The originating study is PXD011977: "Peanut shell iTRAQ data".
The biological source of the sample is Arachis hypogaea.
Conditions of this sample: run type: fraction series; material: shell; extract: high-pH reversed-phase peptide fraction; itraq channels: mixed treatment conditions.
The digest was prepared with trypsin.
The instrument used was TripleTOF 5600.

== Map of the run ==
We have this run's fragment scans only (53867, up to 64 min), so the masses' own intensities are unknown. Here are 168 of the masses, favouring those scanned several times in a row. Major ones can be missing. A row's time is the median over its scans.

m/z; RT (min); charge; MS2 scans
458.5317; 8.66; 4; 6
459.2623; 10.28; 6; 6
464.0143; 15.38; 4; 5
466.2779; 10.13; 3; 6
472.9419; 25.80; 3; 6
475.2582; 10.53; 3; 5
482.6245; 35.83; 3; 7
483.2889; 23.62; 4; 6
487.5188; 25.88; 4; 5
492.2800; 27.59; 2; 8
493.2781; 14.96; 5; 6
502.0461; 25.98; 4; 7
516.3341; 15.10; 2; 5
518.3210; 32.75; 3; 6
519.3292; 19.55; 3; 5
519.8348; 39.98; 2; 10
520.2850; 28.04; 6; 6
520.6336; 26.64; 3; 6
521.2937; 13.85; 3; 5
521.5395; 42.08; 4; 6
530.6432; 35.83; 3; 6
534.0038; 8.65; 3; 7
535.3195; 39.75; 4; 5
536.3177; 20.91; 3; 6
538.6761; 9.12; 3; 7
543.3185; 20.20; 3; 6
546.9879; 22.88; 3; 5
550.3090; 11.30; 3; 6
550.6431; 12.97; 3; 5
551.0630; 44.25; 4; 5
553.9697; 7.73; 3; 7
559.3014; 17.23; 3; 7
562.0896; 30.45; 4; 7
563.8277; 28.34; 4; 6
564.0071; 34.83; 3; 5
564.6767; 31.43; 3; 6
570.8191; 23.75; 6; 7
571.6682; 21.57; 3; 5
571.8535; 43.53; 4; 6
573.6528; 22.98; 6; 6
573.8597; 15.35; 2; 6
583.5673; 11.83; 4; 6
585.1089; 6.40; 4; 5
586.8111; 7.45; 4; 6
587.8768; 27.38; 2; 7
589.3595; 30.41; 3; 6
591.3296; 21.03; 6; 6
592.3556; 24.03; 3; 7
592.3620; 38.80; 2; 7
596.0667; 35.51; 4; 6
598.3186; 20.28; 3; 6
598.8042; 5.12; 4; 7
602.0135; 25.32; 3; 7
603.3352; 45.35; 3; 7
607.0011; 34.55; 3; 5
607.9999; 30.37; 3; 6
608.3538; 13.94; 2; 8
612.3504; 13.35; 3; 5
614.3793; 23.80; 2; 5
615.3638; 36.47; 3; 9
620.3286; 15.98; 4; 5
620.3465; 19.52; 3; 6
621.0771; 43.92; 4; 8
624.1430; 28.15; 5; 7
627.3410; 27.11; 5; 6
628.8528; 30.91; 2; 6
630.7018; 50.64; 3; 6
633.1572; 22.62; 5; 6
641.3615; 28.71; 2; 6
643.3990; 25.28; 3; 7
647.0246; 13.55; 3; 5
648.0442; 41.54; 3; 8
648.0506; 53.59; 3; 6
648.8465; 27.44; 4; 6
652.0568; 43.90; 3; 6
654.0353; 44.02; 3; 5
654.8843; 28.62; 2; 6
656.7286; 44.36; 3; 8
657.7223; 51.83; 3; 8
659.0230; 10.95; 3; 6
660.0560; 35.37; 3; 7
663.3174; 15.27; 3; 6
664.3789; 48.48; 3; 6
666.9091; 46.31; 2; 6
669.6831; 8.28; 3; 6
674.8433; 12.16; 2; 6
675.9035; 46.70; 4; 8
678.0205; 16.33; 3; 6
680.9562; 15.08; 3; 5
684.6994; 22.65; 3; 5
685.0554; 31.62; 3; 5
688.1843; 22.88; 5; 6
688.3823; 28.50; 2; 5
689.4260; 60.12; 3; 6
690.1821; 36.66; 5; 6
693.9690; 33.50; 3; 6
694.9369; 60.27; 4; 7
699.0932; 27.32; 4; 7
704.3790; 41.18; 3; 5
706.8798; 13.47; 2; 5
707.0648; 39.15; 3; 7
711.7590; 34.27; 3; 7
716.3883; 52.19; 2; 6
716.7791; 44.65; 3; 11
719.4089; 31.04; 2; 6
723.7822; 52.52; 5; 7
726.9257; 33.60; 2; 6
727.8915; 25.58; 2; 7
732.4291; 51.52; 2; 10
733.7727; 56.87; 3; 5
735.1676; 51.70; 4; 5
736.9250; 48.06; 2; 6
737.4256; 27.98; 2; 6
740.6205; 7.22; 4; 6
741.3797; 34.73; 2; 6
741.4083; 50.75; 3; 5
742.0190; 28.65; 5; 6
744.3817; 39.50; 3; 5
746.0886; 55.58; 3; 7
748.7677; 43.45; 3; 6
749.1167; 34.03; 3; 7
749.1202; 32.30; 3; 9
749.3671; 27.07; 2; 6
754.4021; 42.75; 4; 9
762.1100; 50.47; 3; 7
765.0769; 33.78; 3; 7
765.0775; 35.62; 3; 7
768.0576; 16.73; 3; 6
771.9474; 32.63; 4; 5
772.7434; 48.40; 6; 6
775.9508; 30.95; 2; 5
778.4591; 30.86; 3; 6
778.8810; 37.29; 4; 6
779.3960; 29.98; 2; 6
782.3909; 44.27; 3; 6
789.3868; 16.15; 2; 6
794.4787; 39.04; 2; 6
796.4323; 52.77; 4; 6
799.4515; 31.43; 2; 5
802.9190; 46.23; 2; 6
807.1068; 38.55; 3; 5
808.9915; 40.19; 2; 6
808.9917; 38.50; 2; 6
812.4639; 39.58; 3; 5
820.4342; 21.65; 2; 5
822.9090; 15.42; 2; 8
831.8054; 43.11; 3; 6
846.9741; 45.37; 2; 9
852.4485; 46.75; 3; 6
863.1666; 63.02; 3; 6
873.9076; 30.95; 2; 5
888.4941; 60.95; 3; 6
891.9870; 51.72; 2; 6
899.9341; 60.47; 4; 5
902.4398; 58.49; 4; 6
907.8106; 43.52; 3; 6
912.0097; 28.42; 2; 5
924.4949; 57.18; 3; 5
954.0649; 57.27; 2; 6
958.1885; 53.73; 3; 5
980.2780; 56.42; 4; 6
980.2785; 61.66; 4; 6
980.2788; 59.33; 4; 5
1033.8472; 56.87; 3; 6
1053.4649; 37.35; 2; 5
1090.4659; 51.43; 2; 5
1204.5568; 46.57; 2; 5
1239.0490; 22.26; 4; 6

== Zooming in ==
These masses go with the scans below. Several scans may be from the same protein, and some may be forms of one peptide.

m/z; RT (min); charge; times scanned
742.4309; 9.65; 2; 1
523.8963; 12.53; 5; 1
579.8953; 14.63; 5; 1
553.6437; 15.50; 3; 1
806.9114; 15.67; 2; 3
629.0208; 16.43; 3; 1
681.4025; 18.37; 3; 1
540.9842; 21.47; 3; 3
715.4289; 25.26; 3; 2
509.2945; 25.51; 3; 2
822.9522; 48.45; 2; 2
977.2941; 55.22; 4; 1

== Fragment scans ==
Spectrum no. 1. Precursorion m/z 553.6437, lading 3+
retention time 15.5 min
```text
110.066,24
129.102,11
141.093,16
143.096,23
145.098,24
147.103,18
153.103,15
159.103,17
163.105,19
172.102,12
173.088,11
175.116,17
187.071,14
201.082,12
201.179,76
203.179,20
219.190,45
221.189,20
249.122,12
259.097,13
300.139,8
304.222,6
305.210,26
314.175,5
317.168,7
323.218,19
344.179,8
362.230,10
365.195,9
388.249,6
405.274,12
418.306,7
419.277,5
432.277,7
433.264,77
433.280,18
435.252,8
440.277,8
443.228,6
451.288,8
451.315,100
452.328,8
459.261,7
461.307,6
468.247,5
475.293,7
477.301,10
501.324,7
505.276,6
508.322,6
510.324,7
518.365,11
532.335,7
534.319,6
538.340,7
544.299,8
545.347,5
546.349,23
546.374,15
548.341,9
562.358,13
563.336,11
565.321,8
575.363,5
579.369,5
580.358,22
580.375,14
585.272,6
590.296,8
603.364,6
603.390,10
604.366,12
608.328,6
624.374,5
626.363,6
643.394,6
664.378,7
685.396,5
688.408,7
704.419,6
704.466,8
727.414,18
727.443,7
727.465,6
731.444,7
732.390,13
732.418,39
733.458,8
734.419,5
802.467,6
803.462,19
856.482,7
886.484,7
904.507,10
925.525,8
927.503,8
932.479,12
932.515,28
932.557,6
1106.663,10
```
Proposed peptide: (+304.21)-QLGEAEFEK(+304.21)
Probability correct: 0.99
From: Peptidase M48 domain-containing protein (Ahy_B06g085574, A0A444YV01)
Peak annotations: 305.210: tag ion, 405.274: a(1)+, 433.264: b(1)+, 451.315: y(1)+, 518.365: a(2)+, 546.349: b(2)+, 562.358: y(2)-H2O+, 563.336: y(2)-NH3+, 580.358: y(2)+, 704.419: a(4)+, 727.443: y(3)+, 732.418: b(4)+, 803.462: b(5)+, 856.482: y(4)+, 904.507: a(6)+, 927.503: y(5)+, 932.515: b(6)+

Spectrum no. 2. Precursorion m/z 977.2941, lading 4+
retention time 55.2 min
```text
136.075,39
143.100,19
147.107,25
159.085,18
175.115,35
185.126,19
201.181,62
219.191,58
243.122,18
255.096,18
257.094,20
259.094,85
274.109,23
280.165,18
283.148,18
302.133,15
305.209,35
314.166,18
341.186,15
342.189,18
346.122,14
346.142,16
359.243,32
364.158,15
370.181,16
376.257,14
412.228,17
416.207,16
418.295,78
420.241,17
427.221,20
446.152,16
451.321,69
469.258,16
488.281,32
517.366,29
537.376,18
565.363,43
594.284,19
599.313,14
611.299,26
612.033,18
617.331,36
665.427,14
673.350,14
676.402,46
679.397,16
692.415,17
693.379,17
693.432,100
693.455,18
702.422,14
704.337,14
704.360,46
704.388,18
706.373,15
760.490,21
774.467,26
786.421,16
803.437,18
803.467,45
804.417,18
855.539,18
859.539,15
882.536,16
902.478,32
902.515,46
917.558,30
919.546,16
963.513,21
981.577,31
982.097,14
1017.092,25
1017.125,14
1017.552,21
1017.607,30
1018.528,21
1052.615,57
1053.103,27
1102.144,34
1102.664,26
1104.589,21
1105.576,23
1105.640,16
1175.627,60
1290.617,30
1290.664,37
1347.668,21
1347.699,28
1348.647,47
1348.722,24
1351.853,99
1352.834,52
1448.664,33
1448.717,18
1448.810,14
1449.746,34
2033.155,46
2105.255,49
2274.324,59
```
Proposed peptide: (+304.21)-LFQPEK(+304.21)PVTNAQAAVALATGDASDVVSEELAR
Probability correct: 0.99
From: SLH domain-containing protein (Ahy_B05g073956, A0A444YXI4)
Peak annotations: 359.243: y(3)+, 418.295: b(1)+, 488.281: y(4)+, 537.376: a(2)+, 565.363: b(2)+, 599.313: y(5)-H2O+, 617.331: y(5)+, 665.427: a(3)+, 676.402: b(6)++, 693.432: b(3)+, 704.360: y(6)+, 774.467: b(8)++, 803.437: y(7)+, 902.478: y(8)+, 981.577: b(12)++, 1017.092: b(13)++, 1052.615: b(14)++, 1102.144: b(15)++, 1290.617: y(12)+, 1448.664: y(14)+, 2033.155: b(13)+, 2274.324: b(16)+

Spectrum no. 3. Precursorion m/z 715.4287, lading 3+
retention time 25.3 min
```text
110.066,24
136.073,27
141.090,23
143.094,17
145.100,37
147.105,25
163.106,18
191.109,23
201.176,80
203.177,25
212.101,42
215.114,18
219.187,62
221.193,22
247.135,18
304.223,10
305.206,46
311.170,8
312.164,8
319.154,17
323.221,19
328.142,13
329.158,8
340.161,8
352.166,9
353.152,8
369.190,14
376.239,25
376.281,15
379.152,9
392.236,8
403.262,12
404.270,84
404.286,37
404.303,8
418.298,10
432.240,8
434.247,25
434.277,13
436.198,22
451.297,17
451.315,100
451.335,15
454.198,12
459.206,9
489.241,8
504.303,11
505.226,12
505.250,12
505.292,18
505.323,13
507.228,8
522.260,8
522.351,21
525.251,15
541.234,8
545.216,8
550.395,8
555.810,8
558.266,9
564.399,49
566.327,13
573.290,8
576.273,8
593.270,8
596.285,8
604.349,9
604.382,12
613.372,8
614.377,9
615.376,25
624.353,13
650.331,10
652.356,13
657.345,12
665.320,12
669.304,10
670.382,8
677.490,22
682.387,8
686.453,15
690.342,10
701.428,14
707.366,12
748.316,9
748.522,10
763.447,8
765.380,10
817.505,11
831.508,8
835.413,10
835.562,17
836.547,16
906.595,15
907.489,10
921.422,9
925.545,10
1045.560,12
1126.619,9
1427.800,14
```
Proposed peptide: (+304.21)-VPNVPGGAGGGAASALLK(+304.21)
Probability correct: 0.99
From: Prohibitin (Ahy_B08g090082, A0A444XZG4)
Peak annotations: 376.281: a(1)+, 404.286: b(1)+, 451.315: y(1)+, 564.399: y(2)+, 566.327: y(10)-NH3++, 615.376: b(3)+, 677.490: y(3)+, 748.522: y(4)+, 835.562: y(5)+, 906.595: y(6)+, 925.545: b(7)+

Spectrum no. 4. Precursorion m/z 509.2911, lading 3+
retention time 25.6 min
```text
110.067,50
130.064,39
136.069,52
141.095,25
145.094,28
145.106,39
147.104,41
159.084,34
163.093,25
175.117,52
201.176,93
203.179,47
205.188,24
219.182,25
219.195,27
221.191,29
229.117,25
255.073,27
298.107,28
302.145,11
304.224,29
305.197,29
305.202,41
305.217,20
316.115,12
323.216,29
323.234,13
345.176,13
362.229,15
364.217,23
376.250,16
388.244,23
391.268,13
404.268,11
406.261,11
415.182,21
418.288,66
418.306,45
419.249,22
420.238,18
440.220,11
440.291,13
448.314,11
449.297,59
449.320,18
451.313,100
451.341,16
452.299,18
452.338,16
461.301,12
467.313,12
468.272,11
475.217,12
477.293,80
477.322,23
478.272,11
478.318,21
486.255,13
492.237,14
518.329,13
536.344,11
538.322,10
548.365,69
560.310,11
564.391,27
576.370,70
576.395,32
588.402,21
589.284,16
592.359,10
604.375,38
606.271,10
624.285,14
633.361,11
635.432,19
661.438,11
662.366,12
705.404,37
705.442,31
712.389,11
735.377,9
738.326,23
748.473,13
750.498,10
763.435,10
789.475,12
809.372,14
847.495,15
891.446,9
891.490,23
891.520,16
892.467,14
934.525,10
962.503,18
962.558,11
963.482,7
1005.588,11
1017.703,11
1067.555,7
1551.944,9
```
Proposed peptide: none found

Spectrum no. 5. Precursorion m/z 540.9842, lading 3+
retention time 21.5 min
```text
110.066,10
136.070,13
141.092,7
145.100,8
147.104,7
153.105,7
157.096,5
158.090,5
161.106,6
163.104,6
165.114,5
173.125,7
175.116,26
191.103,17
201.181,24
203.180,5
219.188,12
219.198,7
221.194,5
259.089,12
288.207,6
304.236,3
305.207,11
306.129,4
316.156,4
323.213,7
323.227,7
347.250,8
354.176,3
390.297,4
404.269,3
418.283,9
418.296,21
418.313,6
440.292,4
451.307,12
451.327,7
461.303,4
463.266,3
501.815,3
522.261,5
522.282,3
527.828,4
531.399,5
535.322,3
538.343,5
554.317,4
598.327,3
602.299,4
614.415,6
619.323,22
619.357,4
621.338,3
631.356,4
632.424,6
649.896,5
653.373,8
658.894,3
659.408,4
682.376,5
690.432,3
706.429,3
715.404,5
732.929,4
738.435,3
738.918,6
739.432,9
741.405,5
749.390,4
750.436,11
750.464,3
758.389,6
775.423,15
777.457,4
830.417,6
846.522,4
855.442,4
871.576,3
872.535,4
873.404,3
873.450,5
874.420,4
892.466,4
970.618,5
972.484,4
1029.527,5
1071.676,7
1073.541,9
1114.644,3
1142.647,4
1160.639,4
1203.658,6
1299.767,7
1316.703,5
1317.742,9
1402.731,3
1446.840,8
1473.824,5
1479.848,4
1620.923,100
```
Proposed peptide: (+304.21)-LITVDRPFAER
Probability correct: 0.99
From: Nucleoside diphosphate kinase (Ahy_A09g045992, Q45W80)
Peak annotations: 158.090: y(1)-NH3+, 175.116: y(1)+, 390.297: a(1)+, 418.296: b(1)+, 501.815: b(6)++, 522.261: y(4)+, 602.299: y(5)-NH3+, 614.415: b(3)-H2O+, 619.323: y(5)+, 632.424: b(3)+, 659.408: b(9)++, 715.404: b(10)-NH3++, 758.389: y(6)-NH3+, 775.423: y(6)+, 846.522: b(5)+, 873.404: y(7)-NH3+, 972.484: y(8)-NH3+, 1073.541: y(9)-NH3+, 1203.658: y(10)+, 1299.767: b(9)-H2O+, 1446.840: b(10)+, 1620.923: prec+

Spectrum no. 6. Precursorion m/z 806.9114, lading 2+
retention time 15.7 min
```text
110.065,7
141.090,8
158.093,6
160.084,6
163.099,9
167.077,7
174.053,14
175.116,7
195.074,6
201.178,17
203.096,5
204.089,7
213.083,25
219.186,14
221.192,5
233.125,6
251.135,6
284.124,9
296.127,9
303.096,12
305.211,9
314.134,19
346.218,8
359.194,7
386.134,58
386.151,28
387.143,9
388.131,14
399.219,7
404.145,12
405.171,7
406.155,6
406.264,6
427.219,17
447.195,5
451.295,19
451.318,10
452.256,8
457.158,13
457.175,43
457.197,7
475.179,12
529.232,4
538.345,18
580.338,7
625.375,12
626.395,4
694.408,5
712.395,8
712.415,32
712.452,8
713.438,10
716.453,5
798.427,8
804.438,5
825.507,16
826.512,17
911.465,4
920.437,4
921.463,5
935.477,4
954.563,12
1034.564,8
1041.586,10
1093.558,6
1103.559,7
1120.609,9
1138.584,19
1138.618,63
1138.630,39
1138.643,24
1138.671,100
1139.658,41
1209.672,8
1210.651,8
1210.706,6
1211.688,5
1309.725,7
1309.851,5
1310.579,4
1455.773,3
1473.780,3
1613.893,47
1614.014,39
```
Proposed peptide: (+42.01)-METAPSEISSSK(+304.21)
Probability correct: 0.99
From: S-formylglutathione hydrolase (Ahy_A06g026813, A0A445CLS5)
Peak annotations: 296.127: PSE-H2O internal, 303.096: b(2)+, 305.211: tag ion, 314.134: PSE internal, 386.134: b(3)-H2O+, 404.145: b(3)+, 427.219: PSEI internal, 451.318: y(1)+, 457.175: b(4)-H2O+, 475.179: b(4)+, 538.345: y(2)+, 625.375: y(3)+, 694.408: y(4)-H2O+, 712.415: y(4)+, 825.507: y(5)+, 826.512: y(5)+ iso1, 1041.586: y(7)+, 1120.609: y(8)-H2O+, 1138.630: y(8)+, 1209.672: y(9)+

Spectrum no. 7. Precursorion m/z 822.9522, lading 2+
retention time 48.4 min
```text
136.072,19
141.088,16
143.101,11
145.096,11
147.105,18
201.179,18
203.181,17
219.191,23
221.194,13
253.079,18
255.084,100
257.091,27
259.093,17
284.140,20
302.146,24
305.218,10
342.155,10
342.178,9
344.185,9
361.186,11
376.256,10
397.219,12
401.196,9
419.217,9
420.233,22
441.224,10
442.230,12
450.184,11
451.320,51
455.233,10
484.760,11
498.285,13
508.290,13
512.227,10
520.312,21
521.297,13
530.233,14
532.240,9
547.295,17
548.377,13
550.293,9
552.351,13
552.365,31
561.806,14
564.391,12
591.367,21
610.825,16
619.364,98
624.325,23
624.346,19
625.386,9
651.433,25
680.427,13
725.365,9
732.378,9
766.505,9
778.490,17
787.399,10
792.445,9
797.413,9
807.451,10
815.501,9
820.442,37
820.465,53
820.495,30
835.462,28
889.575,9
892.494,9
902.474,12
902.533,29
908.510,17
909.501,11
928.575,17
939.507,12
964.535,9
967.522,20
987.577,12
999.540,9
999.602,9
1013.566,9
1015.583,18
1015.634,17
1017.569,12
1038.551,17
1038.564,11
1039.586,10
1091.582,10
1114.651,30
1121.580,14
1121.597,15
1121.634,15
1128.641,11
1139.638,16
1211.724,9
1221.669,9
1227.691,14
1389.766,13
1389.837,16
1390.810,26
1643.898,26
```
Proposed peptide: not identified

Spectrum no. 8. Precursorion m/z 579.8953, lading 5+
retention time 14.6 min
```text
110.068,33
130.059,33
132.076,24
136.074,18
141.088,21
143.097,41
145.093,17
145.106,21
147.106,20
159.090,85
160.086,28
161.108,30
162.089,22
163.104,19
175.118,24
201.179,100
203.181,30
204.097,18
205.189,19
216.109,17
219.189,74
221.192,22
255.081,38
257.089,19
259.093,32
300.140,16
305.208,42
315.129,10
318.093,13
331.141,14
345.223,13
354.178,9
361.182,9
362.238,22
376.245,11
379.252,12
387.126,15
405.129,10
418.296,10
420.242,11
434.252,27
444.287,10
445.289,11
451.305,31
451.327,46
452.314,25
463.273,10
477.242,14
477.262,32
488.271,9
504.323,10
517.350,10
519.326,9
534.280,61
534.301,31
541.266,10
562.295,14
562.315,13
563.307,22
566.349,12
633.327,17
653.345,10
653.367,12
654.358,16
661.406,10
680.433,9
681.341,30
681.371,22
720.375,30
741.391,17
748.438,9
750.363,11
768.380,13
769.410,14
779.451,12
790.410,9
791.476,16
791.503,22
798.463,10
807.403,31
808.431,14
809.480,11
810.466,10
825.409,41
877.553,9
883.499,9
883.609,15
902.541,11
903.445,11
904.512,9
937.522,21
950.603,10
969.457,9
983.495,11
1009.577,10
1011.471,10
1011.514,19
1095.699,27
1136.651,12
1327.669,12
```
Proposed peptide: (+304.21)-GDGFSGWSDSDAADQPDK(+304.21)K(+304.21)
Probability correct: 0.99
From: SLH domain-containing protein (Ahy_B05g073956, A0A444YXI4)
Peak annotations: 159.090: W immonium, 362.238: b(1)+, 477.262: b(2)+, 534.280: b(3)+, 681.341: b(4)+, 750.363: b(5)-H2O+, 768.380: b(5)+, 807.403: b(6)-H2O+, 825.409: b(6)+, 883.609: y(2)+, 1011.471: b(7)+, 1095.699: y(4)+

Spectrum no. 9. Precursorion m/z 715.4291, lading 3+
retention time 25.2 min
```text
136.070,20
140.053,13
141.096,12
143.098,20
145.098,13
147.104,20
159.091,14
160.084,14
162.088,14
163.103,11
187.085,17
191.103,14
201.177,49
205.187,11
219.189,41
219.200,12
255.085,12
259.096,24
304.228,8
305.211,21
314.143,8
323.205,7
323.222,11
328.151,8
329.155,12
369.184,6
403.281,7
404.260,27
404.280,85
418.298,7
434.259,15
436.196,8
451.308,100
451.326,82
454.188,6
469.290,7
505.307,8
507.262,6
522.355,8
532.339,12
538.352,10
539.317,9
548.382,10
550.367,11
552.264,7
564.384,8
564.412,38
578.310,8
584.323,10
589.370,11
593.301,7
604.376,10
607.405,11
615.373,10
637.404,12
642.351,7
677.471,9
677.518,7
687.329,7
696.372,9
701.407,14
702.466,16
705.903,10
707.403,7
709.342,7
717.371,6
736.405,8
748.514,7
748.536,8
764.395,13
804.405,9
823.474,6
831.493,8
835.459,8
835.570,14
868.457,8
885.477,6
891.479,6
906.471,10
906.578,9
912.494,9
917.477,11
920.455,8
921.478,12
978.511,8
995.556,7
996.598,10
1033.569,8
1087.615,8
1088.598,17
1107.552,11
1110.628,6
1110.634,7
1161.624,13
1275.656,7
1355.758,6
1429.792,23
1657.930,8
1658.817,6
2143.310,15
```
Same precursor as scan 3 and at about the same time. Shared peaks include that scan's b(1)+, b(3)+, y(1)+, y(2)+, y(4)+, y(5)+ and y(6)+.
Proposed peptide: (+304.21)-VPNVPGGAGGGAASALLK(+304.21)
Probability correct: 0.90
From: Prohibitin (Ahy_B08g090082, A0A444XZG4)
Peak annotations: 305.211: tag ion, 404.280: b(1)+, 451.326: y(1)+, 564.412: y(2)+, 615.373: b(3)+, 707.403: y(14)-NH3++, 748.514: y(4)+, 835.570: y(5)+, 906.578: y(6)+, 1110.628: b(10)+

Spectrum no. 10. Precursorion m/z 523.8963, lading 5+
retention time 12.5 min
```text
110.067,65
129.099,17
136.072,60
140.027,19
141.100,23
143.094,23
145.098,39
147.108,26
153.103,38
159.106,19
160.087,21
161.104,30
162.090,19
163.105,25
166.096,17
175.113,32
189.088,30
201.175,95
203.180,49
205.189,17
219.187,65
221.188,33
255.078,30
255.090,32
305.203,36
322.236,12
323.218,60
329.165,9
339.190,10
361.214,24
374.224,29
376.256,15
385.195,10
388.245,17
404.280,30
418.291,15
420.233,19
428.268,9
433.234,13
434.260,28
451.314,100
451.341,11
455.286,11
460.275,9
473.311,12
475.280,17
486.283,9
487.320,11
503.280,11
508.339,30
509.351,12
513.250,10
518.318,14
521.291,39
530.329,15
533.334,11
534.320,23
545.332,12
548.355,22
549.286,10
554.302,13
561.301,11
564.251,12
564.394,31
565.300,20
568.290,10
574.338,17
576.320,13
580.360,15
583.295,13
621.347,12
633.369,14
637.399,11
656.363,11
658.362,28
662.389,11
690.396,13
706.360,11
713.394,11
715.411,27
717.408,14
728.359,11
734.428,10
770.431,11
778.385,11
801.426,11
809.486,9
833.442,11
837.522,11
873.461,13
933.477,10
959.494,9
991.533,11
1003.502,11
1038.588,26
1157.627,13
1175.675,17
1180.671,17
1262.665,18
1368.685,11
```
Proposed peptide: none found

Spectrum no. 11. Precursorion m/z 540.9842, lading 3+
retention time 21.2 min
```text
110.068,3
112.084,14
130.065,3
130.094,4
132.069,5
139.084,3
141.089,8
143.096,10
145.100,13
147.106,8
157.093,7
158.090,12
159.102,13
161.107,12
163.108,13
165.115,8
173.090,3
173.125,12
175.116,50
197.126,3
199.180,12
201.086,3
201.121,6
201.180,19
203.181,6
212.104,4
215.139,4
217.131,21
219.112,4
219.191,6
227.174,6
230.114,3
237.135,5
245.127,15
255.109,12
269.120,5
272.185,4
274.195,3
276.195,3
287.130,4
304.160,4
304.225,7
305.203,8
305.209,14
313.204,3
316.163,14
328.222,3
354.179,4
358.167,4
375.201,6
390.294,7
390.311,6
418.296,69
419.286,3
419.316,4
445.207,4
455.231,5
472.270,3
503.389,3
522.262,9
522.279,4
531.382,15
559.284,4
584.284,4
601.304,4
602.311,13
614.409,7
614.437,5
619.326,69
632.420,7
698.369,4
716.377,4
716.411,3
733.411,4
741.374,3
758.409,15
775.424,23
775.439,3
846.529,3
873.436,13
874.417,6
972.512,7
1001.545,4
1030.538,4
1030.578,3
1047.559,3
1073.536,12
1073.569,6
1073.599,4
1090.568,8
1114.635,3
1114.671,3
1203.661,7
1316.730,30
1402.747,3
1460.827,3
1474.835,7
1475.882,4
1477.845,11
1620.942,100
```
The same precursor as scan 5 and at about the same time. Shared peaks include that scan's b(1)+, b(3)+, b(5)+, y(1)+, y(4)+, y(5)+, y(6)+ and y(10)+.
Proposed peptide: (+304.21)-LITVDRPFAER
Probability correct: 0.99
From: Nucleoside diphosphate kinase (Ahy_A09g045992, Q45W80)
Peak annotations: 158.090: y(1)-NH3+, 175.116: y(1)+, 287.130: y(2)-NH3+, 304.160: y(2)+, 358.167: y(3)-NH3+, 375.201: y(3)+, 390.294: a(1)+, 418.296: b(1)+, 445.207: PFAE internal, 472.270: RPFA internal, 503.389: a(2)+, 522.262: y(4)+, 531.382: b(2)+, 601.304: y(5)-H2O+, 614.409: b(3)-H2O+, 619.326: y(5)+, 632.420: b(3)+, 758.409: y(6)-NH3+, 775.424: y(6)+, 846.529: b(5)+, 873.436: y(7)-NH3+, 1073.536: y(9)-NH3+, 1090.568: y(9)+, 1203.661: y(10)+, 1620.942: prec+

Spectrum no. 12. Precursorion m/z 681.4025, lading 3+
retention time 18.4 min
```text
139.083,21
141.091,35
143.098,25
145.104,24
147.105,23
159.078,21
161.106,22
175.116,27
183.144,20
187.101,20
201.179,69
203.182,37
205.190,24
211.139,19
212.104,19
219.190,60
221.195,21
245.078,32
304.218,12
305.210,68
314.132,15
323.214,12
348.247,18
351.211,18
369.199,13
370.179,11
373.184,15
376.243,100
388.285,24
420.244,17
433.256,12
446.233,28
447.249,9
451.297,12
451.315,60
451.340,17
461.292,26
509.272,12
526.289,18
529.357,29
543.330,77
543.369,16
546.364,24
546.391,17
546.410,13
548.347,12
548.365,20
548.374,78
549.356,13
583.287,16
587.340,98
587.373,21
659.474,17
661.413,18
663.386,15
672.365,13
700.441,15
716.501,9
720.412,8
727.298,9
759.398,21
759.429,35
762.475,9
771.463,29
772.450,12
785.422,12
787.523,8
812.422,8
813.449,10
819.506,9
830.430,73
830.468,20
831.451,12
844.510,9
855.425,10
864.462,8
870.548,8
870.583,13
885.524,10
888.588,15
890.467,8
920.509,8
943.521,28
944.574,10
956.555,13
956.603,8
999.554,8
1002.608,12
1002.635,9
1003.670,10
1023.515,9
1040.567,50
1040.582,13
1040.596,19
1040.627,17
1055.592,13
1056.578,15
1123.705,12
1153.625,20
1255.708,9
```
Proposed peptide: K(+304.21)LIGATNPLASEPGTIR
Probability correct: 0.99
From: Nucleoside diphosphate kinase (Ahy_A09g045992, Q45W80)
Peak annotations: 175.116: y(1)+, 305.210: tag ion, 526.289: y(5)-NH3+, 529.357: b(2)-NH3+, 543.330: y(5)+, 546.391: b(2)+, 659.474: b(3)+, 672.365: y(6)+, 716.501: b(4)+, 759.398: y(7)+, 787.523: b(5)+, 812.422: y(8)-H2O+, 830.430: y(8)+, 870.583: b(6)-H2O+, 888.588: b(6)+, 943.521: y(9)+, 1002.635: b(7)+, 1040.567: y(10)+

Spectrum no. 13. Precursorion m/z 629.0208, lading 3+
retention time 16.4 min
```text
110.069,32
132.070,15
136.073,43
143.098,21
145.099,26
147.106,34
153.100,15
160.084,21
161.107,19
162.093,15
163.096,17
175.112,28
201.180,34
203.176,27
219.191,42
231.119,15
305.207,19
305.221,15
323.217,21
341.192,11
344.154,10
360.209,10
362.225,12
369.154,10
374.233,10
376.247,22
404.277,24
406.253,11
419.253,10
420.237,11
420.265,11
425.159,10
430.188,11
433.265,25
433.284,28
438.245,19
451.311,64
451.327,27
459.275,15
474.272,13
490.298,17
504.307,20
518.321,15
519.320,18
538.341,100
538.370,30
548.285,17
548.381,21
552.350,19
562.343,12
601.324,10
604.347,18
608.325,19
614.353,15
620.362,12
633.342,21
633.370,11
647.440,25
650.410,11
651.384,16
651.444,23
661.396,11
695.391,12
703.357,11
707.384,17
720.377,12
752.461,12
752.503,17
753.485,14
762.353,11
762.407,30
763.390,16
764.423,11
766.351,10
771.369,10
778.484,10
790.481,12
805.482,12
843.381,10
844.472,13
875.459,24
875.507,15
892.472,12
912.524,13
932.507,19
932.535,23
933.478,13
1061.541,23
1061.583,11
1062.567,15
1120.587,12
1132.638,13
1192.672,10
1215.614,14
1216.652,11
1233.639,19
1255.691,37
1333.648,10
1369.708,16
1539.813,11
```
Proposed peptide: (+304.21)-QAEELGEATISK(+304.21) selected as M+1
Probability correct: 0.99
From: SLH domain-containing protein (Ahy_B05g073956, A0A444YXI4)
Peak annotations: 433.265: b(1)+, 451.311: y(1)+, 504.307: b(2)+, 538.341: y(2)+, 633.342: b(3)+, 651.444: y(3)+, 762.407: b(4)+, 932.507: b(6)+, 1061.541: b(7)+, 1215.614: b(9)-H2O+, 1233.639: b(9)+

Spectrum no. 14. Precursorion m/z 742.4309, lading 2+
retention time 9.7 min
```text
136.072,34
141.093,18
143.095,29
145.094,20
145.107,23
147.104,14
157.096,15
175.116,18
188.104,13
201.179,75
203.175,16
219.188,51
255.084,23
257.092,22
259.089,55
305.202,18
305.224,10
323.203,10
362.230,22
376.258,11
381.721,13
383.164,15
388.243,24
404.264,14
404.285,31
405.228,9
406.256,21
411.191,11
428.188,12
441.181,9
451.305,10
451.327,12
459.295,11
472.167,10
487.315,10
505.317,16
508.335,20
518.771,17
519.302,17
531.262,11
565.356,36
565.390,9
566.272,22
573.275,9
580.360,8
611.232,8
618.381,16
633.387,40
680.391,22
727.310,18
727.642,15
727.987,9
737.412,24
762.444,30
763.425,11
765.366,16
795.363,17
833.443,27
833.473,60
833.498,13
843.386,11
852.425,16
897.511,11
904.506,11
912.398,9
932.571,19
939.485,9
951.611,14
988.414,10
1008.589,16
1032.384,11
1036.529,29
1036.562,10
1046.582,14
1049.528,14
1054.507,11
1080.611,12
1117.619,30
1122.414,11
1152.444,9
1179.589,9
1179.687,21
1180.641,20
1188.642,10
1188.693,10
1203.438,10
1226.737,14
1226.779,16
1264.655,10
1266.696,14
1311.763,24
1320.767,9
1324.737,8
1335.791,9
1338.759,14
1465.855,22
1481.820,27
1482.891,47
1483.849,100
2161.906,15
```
Proposed peptide: (+304.21)-VDVSVDGGK(+304.21)
Probability correct: 0.85
From: Sulfite oxidase (Ahy_B06g085499, A0A444YUR8)
Peak annotations: 381.721: y(5)-NH3++, 404.285: b(1)+, 451.327: y(1)+, 508.335: y(2)+, 519.302: b(2)+, 565.356: y(3)+, 618.381: b(3)+, 680.391: y(4)+, 762.444: y(5)-NH3+

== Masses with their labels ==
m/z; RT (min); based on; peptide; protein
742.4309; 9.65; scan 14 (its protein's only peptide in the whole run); (+304.21)-VDVSVDGGK(+304.21); Sulfite oxidase (A0A444YUR8) (rests on one peptide)
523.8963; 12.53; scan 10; unknown; -
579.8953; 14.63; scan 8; (+304.21)-GDGFSGWSDSDAADQPDK(+304.21)K(+304.21); SLH domain-containing protein (A0A444YXI4)
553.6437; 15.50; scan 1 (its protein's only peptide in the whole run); (+304.21)-QLGEAEFEK(+304.21); Peptidase M48 domain-containing protein (A0A444YV01) (rests on one peptide)
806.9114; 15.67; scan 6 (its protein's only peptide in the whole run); (+42.01)-METAPSEISSSK(+304.21); S-formylglutathione hydrolase (A0A445CLS5) (rests on one peptide)
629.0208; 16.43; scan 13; (+304.21)-QAEELGEATISK(+304.21) selected as M+1; SLH domain-containing protein (A0A444YXI4)
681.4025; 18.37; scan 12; K(+304.21)LIGATNPLASEPGTIR; Nucleoside diphosphate kinase (Q45W80)
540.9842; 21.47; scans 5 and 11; (+304.21)-LITVDRPFAER; Nucleoside diphosphate kinase (Q45W80)
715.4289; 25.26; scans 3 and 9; (+304.21)-VPNVPGGAGGGAASALLK(+304.21); Prohibitin (A0A444XZG4)
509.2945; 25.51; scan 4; unknown; -
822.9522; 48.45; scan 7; unknown; -
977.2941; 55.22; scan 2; (+304.21)-LFQPEK(+304.21)PVTNAQAAVALATGDASDVVSEELAR; SLH domain-containing protein (A0A444YXI4)

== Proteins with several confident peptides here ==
- Scans 2, 8 and 13: 3 peptides of SLH domain-containing protein (Ahy_B05g073956, A0A444YXI4). These scans cover residues 68-86, 613-644 and 895-906 of its 950 residues.
- Scans 5, 11 and 12: 2 peptides of Nucleoside diphosphate kinase (Ahy_A09g045992, Q45W80). These scans cover residues 38-48 and 87-103 of its 149 residues.